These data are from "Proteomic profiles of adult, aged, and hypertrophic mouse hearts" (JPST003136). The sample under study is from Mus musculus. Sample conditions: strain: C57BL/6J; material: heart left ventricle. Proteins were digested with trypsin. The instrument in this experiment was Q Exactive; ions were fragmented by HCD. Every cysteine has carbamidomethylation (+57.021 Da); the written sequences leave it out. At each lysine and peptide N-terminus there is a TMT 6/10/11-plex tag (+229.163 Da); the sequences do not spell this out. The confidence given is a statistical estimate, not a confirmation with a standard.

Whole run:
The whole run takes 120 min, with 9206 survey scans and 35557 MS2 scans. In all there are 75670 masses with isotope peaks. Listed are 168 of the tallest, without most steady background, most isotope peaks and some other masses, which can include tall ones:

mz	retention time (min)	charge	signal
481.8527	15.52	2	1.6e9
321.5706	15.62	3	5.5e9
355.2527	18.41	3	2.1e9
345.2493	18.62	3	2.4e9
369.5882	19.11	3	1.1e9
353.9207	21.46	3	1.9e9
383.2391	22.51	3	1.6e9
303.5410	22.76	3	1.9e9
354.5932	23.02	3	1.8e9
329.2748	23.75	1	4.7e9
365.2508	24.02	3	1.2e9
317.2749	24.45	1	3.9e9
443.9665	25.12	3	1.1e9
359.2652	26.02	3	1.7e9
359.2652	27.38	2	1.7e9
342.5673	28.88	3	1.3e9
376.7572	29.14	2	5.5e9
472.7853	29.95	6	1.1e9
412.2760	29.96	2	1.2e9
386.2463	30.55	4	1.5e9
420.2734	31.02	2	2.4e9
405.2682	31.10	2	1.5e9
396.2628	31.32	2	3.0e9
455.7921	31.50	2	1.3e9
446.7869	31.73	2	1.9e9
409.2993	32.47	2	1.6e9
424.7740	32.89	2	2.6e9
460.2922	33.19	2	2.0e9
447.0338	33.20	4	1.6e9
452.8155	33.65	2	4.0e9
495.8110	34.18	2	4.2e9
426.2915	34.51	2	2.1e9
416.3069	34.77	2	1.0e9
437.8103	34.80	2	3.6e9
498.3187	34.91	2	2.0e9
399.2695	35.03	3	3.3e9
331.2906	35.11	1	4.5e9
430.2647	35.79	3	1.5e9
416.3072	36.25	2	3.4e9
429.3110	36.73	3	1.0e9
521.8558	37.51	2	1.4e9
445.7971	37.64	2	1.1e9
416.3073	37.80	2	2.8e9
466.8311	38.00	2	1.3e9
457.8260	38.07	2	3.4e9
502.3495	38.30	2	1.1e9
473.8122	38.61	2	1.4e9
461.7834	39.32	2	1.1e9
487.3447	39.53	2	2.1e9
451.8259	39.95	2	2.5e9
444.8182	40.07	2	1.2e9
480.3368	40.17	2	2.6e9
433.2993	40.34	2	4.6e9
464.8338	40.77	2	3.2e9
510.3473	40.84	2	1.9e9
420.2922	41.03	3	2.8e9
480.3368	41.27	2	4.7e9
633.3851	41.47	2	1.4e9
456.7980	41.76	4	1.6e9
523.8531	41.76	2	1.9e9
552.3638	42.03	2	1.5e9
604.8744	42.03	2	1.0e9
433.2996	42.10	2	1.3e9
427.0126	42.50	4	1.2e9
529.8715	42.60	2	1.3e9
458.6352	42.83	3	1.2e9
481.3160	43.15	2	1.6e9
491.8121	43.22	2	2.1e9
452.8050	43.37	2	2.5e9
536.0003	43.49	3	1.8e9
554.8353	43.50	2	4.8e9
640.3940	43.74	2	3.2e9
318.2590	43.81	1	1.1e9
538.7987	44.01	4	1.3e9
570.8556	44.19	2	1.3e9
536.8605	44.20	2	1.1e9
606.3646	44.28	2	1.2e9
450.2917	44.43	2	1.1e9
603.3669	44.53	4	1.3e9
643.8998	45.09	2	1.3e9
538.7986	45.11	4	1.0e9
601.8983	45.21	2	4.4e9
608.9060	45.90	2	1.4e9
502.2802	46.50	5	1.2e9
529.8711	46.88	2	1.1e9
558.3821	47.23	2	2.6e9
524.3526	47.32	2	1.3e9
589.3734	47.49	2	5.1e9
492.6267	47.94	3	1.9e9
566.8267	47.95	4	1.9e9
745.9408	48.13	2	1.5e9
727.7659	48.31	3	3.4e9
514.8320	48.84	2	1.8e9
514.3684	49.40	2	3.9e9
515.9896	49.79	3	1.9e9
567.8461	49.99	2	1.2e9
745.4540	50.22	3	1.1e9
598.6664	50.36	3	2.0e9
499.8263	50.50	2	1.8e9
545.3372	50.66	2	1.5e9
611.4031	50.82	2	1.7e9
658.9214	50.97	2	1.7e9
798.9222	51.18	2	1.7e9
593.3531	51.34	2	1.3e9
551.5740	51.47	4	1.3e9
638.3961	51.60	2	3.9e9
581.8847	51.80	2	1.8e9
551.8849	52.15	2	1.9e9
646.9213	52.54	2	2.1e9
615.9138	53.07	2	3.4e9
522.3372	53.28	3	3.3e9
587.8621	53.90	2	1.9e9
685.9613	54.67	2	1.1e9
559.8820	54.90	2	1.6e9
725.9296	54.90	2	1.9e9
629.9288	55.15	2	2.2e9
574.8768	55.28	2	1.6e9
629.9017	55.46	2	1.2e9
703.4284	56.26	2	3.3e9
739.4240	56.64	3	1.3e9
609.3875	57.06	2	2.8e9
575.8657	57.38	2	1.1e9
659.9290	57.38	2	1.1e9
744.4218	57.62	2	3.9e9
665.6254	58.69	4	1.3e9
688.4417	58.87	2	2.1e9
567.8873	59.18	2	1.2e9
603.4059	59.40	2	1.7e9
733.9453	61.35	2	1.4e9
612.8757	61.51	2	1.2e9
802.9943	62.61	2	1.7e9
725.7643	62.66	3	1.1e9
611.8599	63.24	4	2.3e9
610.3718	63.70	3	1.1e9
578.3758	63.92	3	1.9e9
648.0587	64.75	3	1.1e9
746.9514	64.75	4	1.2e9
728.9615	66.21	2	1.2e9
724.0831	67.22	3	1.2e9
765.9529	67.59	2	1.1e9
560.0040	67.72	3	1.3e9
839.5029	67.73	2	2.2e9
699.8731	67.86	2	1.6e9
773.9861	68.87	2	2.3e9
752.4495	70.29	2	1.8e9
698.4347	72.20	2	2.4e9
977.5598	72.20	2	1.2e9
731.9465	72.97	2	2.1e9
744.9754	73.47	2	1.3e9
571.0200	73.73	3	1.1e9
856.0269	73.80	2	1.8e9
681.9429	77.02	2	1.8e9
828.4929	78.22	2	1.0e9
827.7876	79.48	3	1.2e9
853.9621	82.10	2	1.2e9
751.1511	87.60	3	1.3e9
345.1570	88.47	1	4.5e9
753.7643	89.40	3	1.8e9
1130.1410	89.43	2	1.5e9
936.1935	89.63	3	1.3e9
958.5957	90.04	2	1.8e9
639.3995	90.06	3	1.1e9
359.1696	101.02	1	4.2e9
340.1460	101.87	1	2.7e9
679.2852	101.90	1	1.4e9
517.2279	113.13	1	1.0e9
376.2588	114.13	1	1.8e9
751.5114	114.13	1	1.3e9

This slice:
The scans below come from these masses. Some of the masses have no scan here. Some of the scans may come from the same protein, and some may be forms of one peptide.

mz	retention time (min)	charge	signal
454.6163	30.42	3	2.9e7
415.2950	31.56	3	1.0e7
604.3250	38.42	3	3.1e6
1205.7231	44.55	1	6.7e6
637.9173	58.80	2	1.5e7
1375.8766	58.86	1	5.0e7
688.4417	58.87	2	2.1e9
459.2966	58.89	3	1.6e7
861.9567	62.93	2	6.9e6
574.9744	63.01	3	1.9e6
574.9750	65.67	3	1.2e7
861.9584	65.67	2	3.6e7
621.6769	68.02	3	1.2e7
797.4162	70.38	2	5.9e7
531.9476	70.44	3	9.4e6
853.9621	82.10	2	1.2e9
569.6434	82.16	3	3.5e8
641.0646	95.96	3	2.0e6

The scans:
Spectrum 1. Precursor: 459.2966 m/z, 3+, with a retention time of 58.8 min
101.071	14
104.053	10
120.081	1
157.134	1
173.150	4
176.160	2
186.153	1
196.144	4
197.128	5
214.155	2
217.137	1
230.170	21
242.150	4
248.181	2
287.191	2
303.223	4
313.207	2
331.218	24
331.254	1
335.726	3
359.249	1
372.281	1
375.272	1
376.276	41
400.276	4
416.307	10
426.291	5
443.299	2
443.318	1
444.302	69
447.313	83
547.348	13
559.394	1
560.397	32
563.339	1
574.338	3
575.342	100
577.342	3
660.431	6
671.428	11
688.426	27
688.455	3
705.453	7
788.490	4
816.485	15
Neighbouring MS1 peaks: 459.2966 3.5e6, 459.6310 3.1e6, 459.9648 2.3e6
Best match: TLMLQIAK
Chance of being right: 99%
Protein: Troponin I, cardiac muscle (Tnni3, P48787)
Assignments:
575.342 → b3
447.313 → y2
444.302 → b2
376.276 → y1
560.397 → y3
688.426 → b4
331.218 → b1
230.170 → cleaved tag
816.485 → b5
101.071 → imm(Q)
547.348 → a3
671.428 → y4-NH3
416.307 → a2
104.053 → imm(M)
660.431 → a4
426.291 → b2-H2O
242.150 → LQ internal
788.490 → a5
303.223 → a1
688.455 → y4
214.155 → LQ-CO internal
359.249 → y1-NH3

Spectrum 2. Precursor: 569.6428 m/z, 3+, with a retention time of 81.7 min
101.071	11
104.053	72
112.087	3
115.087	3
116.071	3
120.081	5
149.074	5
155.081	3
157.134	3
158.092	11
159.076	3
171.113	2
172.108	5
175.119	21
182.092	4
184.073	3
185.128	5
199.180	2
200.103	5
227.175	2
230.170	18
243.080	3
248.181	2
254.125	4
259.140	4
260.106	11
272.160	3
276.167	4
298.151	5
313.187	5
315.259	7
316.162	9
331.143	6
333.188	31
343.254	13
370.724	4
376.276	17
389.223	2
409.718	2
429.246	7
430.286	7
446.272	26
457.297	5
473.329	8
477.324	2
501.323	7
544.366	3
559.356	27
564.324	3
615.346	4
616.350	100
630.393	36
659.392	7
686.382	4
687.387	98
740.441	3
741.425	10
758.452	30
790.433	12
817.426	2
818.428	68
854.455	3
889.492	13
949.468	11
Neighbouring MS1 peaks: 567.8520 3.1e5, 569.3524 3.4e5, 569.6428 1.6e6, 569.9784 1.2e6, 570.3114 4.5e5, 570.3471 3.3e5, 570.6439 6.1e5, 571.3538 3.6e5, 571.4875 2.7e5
Best match: ISADAMMQALLGTR
Chance of being right: 99%
Protein: Troponin I, cardiac muscle (Tnni3, P48787)
Assignments:
616.350 → b4
687.387 → b5
104.053 → imm(M)
818.428 → b6
630.393 → y6
333.188 → y3
758.452 → y7
559.356 → y5
446.272 → y4
175.119 → y1
230.170 → cleaved tag
889.492 → y8
343.254 → b1
790.433 → a6
260.106 → MQ internal
101.071 → imm(Q)
158.092 → y1-NH3
949.468 → b7
741.425 → y7-NH3
316.162 → y3-NH3
473.329 → a3
429.246 → y4-NH3
659.392 → a5
430.286 → b2
315.259 → a1
501.323 → b3
331.143 → MQA internal
200.103 → QA internal
185.128 → AL internal
313.187 → QAL internal
172.108 → QA-CO internal
259.140 → y2-NH3
370.724 → y7-H2O++
276.167 → y2
159.076 → SA internal
740.441 → y7-H2O
157.134 → AL-CO internal
272.160 → LGT internal
112.087 → imm(R-NH3)
199.180 → LL-CO internal
227.175 → LL internal
171.113 → LG internal

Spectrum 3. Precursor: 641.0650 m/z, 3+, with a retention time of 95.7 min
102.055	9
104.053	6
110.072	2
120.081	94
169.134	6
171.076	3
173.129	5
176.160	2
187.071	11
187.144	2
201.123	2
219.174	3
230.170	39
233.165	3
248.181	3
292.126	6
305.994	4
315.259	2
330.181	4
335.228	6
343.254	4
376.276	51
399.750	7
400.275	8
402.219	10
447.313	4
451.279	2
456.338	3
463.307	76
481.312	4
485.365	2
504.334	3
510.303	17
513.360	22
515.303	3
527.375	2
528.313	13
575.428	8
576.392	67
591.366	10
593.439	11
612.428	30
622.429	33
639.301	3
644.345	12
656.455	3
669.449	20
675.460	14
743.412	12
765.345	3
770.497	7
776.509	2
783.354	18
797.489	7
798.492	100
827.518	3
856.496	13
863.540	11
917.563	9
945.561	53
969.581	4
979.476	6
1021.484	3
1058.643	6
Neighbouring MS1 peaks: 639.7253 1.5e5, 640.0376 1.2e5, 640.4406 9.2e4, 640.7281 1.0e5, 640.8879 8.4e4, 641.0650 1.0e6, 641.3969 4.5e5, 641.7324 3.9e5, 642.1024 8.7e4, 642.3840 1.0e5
Best match: GLLVGEFLSTVLSK
Chance of being right: 99%
Protein: Complement C5 (C5, P06684)
Assignments:
798.492 → b6
120.081 → imm(F)
463.307 → y2
576.392 → y3
945.561 → b7
376.276 → y1
230.170 → cleaved tag
612.428 → b4
513.360 → b3
669.449 → b5
675.460 → y4
187.071 → GE internal
863.540 → y6
917.563 → a7
102.055 → imm(E)
400.275 → b2
770.497 → a6
1058.643 → b8
173.129 → LS-CO internal
485.365 → a3
776.509 → y5
201.123 → LS internal

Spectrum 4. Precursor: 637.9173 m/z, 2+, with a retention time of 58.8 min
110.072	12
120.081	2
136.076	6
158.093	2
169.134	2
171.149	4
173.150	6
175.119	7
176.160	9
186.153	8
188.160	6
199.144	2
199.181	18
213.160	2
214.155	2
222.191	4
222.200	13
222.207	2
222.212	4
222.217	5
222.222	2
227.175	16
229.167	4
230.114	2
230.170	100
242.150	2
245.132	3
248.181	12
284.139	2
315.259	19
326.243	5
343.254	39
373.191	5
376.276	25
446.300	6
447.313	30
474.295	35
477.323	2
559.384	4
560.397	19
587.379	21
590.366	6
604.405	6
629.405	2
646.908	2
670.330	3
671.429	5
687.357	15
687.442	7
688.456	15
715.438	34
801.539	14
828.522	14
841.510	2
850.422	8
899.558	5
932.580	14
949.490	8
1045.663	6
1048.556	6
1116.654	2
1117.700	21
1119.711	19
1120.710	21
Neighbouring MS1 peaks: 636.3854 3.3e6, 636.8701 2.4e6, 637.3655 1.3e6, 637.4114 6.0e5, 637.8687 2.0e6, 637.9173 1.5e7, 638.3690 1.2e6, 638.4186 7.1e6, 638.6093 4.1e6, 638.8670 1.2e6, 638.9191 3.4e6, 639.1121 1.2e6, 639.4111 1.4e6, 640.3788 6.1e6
Relative to scan 1, the neutral mass is about 101.05 Da lighter. Shared peaks include that scan's y1, y2, y3 and y4. Shifted by that mass: scan 1's b2 to 343.254 (b1 here), b3 to 474.295 (b2 here), b4 to 587.379 (b3 here), b5 to 715.438 (b4 here).
Best match: LMLQIAK
Chance of being right: 99%
Protein: Troponin I, cardiac muscle (Tnni3, P48787)
Assignments:
230.170 → cleaved tag
343.254 → b1
474.295 → b2
715.438 → b4
447.313 → y2
376.276 → y1
587.379 → b3
315.259 → a1
560.397 → y3
688.456 → y4
801.539 → y5
932.580 → y6
828.522 → b5
687.442 → a4
446.300 → a2
899.558 → b6
373.191 → MLQ internal
671.429 → y4-NH3
559.384 → a3
245.132 → ML internal
629.405 → prec-NH3++
214.155 → LQ-CO internal
242.150 → LQ internal

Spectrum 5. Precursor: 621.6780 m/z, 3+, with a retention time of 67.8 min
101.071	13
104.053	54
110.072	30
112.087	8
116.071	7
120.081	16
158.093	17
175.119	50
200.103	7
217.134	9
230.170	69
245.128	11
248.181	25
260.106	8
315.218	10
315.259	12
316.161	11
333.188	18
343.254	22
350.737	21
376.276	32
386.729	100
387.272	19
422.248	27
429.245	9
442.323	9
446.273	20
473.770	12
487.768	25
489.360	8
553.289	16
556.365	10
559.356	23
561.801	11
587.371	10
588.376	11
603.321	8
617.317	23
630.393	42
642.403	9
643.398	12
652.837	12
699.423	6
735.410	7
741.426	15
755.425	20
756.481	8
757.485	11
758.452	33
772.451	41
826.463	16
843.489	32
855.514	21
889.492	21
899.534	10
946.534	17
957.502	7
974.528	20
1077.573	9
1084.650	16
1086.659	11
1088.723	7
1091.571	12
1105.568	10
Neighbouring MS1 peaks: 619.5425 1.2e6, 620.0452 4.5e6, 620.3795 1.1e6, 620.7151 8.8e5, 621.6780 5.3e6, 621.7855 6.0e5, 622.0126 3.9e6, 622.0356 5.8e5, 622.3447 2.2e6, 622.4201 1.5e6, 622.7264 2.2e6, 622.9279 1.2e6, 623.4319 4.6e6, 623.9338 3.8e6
Compared with scan 2, this peptide measures about 156.11 Da heavier. The peaks in common include scan 2's y1, y3, y4, y5, y6, y7 and y8. Shifted by that mass: scan 2's b4 to 772.451 (b5 here), b5 to 843.489 (b6 here), b6 to 974.528 (b7 here), b7 to 1105.568 (b8 here).
Best match: RISADAMMQALLGTR
Chance of being right: 99%
Protein: Troponin I, cardiac muscle (Tnni3, P48787)
Assignments:
386.729 → b5++
230.170 → cleaved tag
104.053 → imm(M)
175.119 → y1
630.393 → y6
772.451 → b5
758.452 → y7
843.489 → b6
422.248 → b6++
487.768 → b7++
559.356 → y5
617.317 → b9++
889.492 → y8
755.425 → b5-NH3
974.528 → b7
446.273 → y4
333.188 → y3
158.093 → y1-NH3
946.534 → a7
826.463 → b6-NH3
553.289 → b8++
741.426 → y7-NH3
101.071 → imm(Q)
652.837 → b10++
1091.571 → y10
316.161 → y3-NH3
1105.568 → b8
1077.573 → a8
429.245 → y4-NH3
112.087 → imm(R-NH3)
260.106 → MQ internal
200.103 → QA internal
957.502 → b7-NH3

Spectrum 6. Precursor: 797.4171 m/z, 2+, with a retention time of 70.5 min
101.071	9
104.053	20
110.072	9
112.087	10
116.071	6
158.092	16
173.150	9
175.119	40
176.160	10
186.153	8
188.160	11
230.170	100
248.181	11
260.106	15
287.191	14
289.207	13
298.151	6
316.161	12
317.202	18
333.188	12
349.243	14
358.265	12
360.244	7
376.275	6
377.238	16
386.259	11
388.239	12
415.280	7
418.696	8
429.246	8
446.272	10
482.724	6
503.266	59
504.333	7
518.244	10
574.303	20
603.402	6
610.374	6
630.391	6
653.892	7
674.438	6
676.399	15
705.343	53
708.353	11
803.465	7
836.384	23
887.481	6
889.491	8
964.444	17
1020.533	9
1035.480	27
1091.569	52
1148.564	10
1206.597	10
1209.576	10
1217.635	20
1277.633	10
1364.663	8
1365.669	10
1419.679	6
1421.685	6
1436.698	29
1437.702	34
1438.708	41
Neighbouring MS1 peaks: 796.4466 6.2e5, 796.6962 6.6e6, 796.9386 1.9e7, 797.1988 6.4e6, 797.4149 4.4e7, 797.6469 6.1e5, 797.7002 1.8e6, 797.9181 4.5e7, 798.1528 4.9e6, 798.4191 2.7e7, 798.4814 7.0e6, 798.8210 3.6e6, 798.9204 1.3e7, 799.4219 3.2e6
Compared with scan 2, the neutral mass is about 113.09 Da lighter. The peaks in common include scan 2's y1, y3, y4, y6 and y8. Shifted by that mass: that scan's b2 to 317.202 (b1 here), b3 to 388.239 (b2 here), b4 to 503.266 (b3 here), b5 to 574.303 (b4 here), b6 to 705.343 (b5 here).
Best match: SADAMMQALLGTR
Chance of being right: 99%
Protein: Troponin I, cardiac muscle (Tnni3, P48787)
Assignments:
230.170 → cleaved tag
503.266 → b3
705.343 → b5
1091.569 → y10
175.119 → y1
1035.480 → b8
836.384 → b6
104.053 → imm(M)
574.303 → b4
317.202 → b1
964.444 → b7
158.092 → y1-NH3
260.106 → MQ internal
289.207 → a1
333.188 → y3
388.239 → b2
316.161 → y3-NH3
1148.564 → b9
1206.597 → y11
446.272 → y4
1277.633 → y12
112.087 → imm(R-NH3)
1020.533 → y9
101.071 → imm(Q)
429.246 → y4-NH3
889.491 → y8
360.244 → a2
630.391 → y6

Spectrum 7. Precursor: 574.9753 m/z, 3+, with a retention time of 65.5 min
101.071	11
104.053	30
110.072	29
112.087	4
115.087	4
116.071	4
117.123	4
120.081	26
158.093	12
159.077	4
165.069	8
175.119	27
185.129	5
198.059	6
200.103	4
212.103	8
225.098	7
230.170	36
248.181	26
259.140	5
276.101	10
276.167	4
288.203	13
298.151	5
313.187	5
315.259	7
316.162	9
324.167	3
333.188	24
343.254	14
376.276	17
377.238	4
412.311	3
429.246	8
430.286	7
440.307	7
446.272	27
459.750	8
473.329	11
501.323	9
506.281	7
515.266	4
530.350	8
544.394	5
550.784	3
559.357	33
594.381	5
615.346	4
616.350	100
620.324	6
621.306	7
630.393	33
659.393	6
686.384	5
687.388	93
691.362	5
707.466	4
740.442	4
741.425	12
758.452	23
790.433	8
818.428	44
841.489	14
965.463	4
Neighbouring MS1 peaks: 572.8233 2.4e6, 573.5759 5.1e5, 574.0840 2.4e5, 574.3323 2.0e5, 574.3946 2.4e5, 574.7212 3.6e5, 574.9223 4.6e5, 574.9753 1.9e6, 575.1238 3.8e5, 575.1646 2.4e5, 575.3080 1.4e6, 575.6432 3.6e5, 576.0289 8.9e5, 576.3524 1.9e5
Compared with scan 2, the neutral mass is about 16.00 Da heavier. Shared peaks include scan 2's b6, y1, y2, y3, y4, y5, y6 and y7. Shifted by that mass: scan 2's b7 to 965.463.
Best match: ISADAMM[+15.9949]QALLGTR
Chance of being right: 98%
Protein: Troponin I, cardiac muscle (Tnni3, P48787)
Assignments:
616.350 → b4
687.388 → b5
818.428 → b6
230.170 → cleaved tag
630.393 → y6
559.357 → y5
104.053 → imm(M)
175.119 → y1
446.272 → y4
333.188 → y3
758.452 → y7
343.254 → b1
841.489 → y8-CH4SO
741.425 → y7-NH3
158.093 → y1-NH3
101.071 → imm(Q)
473.329 → a3
276.101 → M[+15.9949]Q internal
501.323 → b3
316.162 → y3-NH3
429.246 → y4-NH3
790.433 → a6
430.286 → b2
315.259 → a1
659.393 → a5
259.140 → y2-NH3
313.187 → QAL internal
185.129 → AL internal
965.463 → b7
112.087 → imm(R-NH3)
200.103 → QA internal
276.167 → y2
159.077 → SA internal
740.442 → y7-H2O

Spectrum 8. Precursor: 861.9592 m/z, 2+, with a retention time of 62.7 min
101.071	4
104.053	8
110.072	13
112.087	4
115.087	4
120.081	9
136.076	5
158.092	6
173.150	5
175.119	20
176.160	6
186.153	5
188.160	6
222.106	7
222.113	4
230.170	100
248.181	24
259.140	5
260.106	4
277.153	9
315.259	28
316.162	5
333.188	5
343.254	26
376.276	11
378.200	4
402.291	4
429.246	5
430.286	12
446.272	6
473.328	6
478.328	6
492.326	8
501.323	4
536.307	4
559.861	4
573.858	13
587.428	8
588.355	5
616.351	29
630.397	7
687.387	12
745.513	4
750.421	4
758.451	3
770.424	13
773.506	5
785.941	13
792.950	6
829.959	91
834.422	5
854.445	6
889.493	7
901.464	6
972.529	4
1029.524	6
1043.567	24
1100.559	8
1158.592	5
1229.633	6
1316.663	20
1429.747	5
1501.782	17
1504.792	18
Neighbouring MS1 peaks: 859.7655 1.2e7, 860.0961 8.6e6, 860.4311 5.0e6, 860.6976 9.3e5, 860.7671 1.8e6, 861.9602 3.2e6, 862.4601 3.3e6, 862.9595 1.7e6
The same neutral mass as scan 7, at another charge, but 3 min earlier. A modification may sit on another residue here, which would move the fragments between the two sites. The peaks in common include scan 7's b3, b4, b5, y1, y3, y4, y6 and y7.
Best match: ISADAM[+15.9949]MQALLGTR
Chance of being right: 99%
Protein: Troponin I, cardiac muscle (Tnni3, P48787)
Assignments:
230.170 → cleaved tag
829.959 → prec-CH4SO++
616.351 → b4
315.259 → a1
343.254 → b1
1043.567 → y10-CH4SO
1316.663 → y13-CH4SO
175.119 → y1
770.424 → b6-CH4SO
430.286 → b2
687.387 → b5
104.053 → imm(M)
1100.559 → b9-CH4SO
630.397 → y6
889.493 → y8
473.328 → a3
1029.524 → b8-CH4SO
158.092 → y1-NH3
1229.633 → y12-CH4SO
446.272 → y4
901.464 → b7-CH4SO
1429.747 → b12-H2O
429.246 → y4-NH3
333.188 → y3
259.140 → y2-NH3
588.355 → a4
316.162 → y3-NH3
834.422 → b6
1158.592 → y11-CH4SO
972.529 → y9-CH4SO
501.323 → b3
101.071 → imm(Q)
402.291 → a2
112.087 → imm(R-NH3)
758.451 → y7

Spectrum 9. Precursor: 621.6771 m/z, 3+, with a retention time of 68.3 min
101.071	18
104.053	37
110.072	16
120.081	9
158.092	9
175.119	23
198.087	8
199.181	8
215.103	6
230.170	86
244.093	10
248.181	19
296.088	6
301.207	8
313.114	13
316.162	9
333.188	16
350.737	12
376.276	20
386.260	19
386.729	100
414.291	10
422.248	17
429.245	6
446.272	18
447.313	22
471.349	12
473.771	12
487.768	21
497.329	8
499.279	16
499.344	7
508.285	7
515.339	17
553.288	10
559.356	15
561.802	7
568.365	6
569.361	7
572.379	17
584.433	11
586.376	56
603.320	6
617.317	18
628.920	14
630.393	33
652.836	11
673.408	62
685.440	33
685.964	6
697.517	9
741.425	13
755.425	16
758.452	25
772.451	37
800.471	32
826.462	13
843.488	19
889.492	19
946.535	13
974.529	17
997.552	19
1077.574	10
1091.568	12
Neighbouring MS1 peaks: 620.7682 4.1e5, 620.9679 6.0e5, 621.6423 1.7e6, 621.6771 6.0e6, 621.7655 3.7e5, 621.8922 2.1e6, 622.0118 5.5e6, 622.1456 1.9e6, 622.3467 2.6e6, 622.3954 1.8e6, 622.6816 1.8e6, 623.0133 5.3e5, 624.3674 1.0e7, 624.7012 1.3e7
The same precursor as scan 5. Recurring here: that scan's y1, y3, y4, y5, y6, y7, y8 and y10.
Best match: RISADAMMQALLGTR
Chance of being right: 99%
Protein: Troponin I, cardiac muscle (Tnni3, P48787)
Assignments:
386.729 → b5++
230.170 → cleaved tag
772.451 → b5
104.053 → imm(M)
630.393 → y6
758.452 → y7
175.119 → y1
487.768 → b7++
843.488 → b6
889.492 → y8
101.071 → imm(Q)
446.272 → y4
617.317 → b9++
422.248 → b6++
974.529 → b7
333.188 → y3
755.425 → b5-NH3
559.356 → y5
946.535 → a7
826.462 → b6-NH3
741.425 → y7-NH3
1091.568 → y10
652.836 → b10++
553.288 → b8++
158.092 → y1-NH3
316.162 → y3-NH3
569.361 → b3-NH3
429.245 → y4-NH3

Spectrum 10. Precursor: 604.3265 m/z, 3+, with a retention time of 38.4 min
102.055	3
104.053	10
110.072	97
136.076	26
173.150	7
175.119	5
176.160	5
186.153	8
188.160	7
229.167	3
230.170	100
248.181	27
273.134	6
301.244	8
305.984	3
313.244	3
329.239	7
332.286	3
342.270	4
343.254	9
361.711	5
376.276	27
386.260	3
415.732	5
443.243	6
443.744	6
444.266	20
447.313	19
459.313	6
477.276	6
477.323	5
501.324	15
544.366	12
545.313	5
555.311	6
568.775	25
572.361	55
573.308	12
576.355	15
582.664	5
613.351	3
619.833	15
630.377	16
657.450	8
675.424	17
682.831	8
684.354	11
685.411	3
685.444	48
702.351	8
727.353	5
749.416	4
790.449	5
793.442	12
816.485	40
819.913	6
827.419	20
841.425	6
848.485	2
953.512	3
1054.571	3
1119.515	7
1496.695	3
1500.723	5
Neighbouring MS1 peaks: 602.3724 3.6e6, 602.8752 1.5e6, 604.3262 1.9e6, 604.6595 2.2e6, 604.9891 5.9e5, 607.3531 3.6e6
Best match: VDEERYDVEAK
Chance of being right: 99%
Protein: Troponin I, cardiac muscle (Tnni3, P48787)
Assignments:
230.170 → cleaved tag
376.276 → y1
136.076 → imm(Y)
568.775 → b7++
444.266 → b2
447.313 → y2
675.424 → y4
576.355 → y3
619.833 → y8++
573.308 → b3
684.354 → y9++
682.831 → b9++
702.351 → b4
301.244 → a1
1119.515 → b7-NH3
329.239 → b1
841.425 → b5-NH3
555.311 → y7++
790.449 → y5
545.313 → a3
953.512 → y6
102.055 → imm(E)

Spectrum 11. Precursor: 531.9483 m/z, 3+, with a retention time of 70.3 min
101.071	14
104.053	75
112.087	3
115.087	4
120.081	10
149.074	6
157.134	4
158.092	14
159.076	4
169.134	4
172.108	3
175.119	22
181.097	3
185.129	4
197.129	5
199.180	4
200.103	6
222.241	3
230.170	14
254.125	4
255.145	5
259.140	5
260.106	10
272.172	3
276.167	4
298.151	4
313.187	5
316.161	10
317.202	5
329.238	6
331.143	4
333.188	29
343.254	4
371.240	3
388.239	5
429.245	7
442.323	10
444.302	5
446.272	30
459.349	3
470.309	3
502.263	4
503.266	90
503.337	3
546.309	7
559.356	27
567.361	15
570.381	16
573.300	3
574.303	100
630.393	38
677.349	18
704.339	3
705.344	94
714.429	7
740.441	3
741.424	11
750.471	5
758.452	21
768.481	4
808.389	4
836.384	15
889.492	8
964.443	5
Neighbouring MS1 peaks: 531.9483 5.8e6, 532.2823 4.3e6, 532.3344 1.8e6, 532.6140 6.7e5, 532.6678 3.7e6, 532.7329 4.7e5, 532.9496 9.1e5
Same neutral mass as scan 6, at another charge and at about the same time. Shared peaks include that scan's b5, b6, b7, y1, y3, y4, y6 and y8.
Best match: SADAMMQALLGTR
Chance of being right: 99%
Protein: Troponin I, cardiac muscle (Tnni3, P48787)
Assignments:
574.303 → b4
705.344 → b5
503.266 → b3
104.053 → imm(M)
630.393 → y6
446.272 → y4
333.188 → y3
559.356 → y5
175.119 → y1
758.452 → y7
677.349 → a5
836.384 → b6
101.071 → imm(Q)
158.092 → y1-NH3
230.170 → cleaved tag
741.424 → y7-NH3
316.161 → y3-NH3
260.106 → MQ internal
889.492 → y8
429.245 → y4-NH3
546.309 → a4
200.103 → QA internal
388.239 → b2
317.202 → b1
313.187 → QAL internal
964.443 → b7
259.140 → y2-NH3
331.143 → MQA internal
157.134 → AL-CO internal
185.129 → AL internal
159.076 → GT internal
276.167 → y2
808.389 → a6
172.108 → QA-CO internal
112.087 → imm(R-NH3)
740.441 → y7-H2O

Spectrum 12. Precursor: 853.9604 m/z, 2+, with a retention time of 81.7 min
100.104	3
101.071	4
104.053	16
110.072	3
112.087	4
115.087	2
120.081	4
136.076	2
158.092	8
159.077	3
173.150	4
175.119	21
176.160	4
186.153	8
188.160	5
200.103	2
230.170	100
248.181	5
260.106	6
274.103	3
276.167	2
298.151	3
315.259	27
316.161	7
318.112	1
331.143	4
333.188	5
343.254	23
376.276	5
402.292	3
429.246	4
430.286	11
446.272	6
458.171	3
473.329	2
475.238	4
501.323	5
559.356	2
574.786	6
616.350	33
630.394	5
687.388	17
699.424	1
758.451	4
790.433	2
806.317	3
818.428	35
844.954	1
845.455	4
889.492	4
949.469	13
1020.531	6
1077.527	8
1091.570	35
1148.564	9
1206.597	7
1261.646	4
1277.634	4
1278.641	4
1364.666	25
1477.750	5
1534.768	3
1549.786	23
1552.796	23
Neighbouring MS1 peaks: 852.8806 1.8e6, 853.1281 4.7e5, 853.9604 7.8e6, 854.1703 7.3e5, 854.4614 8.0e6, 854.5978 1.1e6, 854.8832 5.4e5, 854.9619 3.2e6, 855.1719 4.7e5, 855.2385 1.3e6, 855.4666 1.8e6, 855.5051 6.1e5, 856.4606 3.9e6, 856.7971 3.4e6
The same neutral mass as scan 2, in a different charge state and at about the same time. The peaks in common include that scan's y1, y2, y3, y4, y5, y6, y7 and y8.
Best match: ISADAMMQALLGTR
Chance of being right: 99%
Protein: Troponin I, cardiac muscle (Tnni3, P48787)
Assignments:
230.170 → cleaved tag
818.428 → b6
1091.570 → y10
616.350 → b4
315.259 → a1
1364.666 → y13
343.254 → b1
175.119 → y1
687.388 → b5
104.053 → imm(M)
949.469 → b7
430.286 → b2
1148.564 → b9
1077.527 → b8
158.092 → y1-NH3
1206.597 → y11
316.161 → y3-NH3
446.272 → y4
260.106 → MQ internal
1020.531 → y9
501.323 → b3
333.188 → y3
630.394 → y6
429.246 → y4-NH3
1278.641 → y12 M+1
1261.646 → b10
331.143 → MQA internal
889.492 → y8
101.071 → imm(Q)
112.087 → imm(R-NH3)
758.451 → y7
1277.634 → y12
274.103 → SAD internal
159.077 → SA internal
402.292 → a2
473.329 → a3
790.433 → a6
276.167 → y2
559.356 → y5
200.103 → QA internal
318.112 → DAM internal
844.954 → prec-H2O++

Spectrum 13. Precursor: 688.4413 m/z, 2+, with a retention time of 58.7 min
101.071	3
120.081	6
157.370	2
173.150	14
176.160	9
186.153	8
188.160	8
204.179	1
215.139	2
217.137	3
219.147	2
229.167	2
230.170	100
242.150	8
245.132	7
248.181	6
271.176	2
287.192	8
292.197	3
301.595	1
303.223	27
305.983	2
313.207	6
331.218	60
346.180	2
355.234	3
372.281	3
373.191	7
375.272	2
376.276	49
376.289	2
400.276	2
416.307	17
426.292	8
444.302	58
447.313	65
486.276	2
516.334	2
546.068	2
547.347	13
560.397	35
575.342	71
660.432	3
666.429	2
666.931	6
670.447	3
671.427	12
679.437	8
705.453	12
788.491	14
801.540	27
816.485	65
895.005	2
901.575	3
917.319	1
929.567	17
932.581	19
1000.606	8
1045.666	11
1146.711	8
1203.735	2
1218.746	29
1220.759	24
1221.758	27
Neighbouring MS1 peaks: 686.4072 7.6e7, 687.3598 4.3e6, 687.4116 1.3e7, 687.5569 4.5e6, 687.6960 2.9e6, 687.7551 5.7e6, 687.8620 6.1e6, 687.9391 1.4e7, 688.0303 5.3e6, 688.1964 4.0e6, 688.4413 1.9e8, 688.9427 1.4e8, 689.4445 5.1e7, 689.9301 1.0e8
The same neutral mass as scan 1, at another charge and at about the same time. Recurring here: scan 1's b1, b2, b3, b5, y1, y2 and y3.
Best match: TLMLQIAK
Chance of being right: 99%
Protein: Troponin I, cardiac muscle (Tnni3, P48787)
Assignments:
230.170 → cleaved tag
575.342 → b3
816.485 → b5
447.313 → y2
331.218 → b1
444.302 → b2
376.276 → y1
560.397 → y3
303.223 → a1
801.540 → y5
932.581 → y6
929.567 → b6
416.307 → a2
788.491 → a5
547.347 → a3
671.427 → y4-NH3
1045.666 → y7
679.437 → prec-H2O++
1000.606 → b7
426.292 → b2-H2O
242.150 → LQ internal
245.132 → LM internal
373.191 → MLQ internal
901.575 → a6
355.234 → LQI internal
217.137 → LM-CO internal
101.071 → imm(Q)
670.447 → y4-H2O
486.276 → LMLQ internal

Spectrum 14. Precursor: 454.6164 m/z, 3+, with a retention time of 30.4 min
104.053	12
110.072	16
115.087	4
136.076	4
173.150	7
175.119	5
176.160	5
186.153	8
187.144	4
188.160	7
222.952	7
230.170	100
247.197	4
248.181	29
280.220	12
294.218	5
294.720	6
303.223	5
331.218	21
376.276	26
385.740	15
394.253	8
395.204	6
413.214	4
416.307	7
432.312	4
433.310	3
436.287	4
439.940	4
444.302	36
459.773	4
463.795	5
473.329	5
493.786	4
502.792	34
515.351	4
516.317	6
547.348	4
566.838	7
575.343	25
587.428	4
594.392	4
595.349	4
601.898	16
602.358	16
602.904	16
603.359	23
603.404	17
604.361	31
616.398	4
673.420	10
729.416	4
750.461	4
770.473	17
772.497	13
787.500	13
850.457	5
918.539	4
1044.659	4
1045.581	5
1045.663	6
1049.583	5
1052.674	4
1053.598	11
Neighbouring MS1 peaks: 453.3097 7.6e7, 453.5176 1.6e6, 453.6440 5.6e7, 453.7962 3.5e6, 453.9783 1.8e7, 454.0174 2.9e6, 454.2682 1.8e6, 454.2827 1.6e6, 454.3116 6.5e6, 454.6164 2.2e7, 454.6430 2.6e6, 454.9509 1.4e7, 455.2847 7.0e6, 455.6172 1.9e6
Best match: TIMPGTRK
Chance of being right: 95%
Protein: Four and a half LIM domains protein 2 (Fhl2, O70433)
Assignments:
230.170 → cleaved tag
444.302 → b2
376.276 → y1
575.343 → b3
331.218 → b1
770.473 → y5-NH3
385.740 → y5-NH3++
787.500 → y5
104.053 → imm(M)
673.420 → y4-NH3
394.253 → y5++
416.307 → a2
516.317 → y7++
303.223 → a1
616.398 → y3-NH3
459.773 → y6++
918.539 → y6
515.351 → y2-NH3
729.416 → b5
493.786 → b7++
547.348 → a3

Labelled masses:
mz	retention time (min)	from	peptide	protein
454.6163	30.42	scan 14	TIMPGTRK	Fhl2
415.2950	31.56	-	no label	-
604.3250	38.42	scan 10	VDEERYDVEAK	Tnni3
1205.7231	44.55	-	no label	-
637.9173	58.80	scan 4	LMLQIAK	Tnni3
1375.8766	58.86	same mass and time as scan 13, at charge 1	TLMLQIAK	Tnni3
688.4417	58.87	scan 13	TLMLQIAK	Tnni3
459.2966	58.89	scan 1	TLMLQIAK	Tnni3
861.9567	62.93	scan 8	ISADAM[+15.9949]MQALLGTR	Tnni3
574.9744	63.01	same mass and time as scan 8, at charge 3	ISADAM[+15.9949]MQALLGTR	Tnni3
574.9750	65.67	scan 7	ISADAMM[+15.9949]QALLGTR	Tnni3
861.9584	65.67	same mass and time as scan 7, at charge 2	ISADAMM[+15.9949]QALLGTR	Tnni3
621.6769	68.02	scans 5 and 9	RISADAMMQALLGTR	Tnni3
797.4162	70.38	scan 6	SADAMMQALLGTR	Tnni3
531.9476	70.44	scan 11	SADAMMQALLGTR	Tnni3
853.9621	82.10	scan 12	ISADAMMQALLGTR	Tnni3
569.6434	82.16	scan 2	ISADAMMQALLGTR	Tnni3
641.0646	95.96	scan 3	GLLVGEFLSTVLSK	C5

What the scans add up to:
- Scans 1, 2, 4, 5, 6, 7, 8, 9, 10, 11, 12 and 13: 6 peptides of Troponin I, cardiac muscle (Tnni3, P48787). These scans cover residues 52-59, 108-118 and 149-163 of its 211 residues.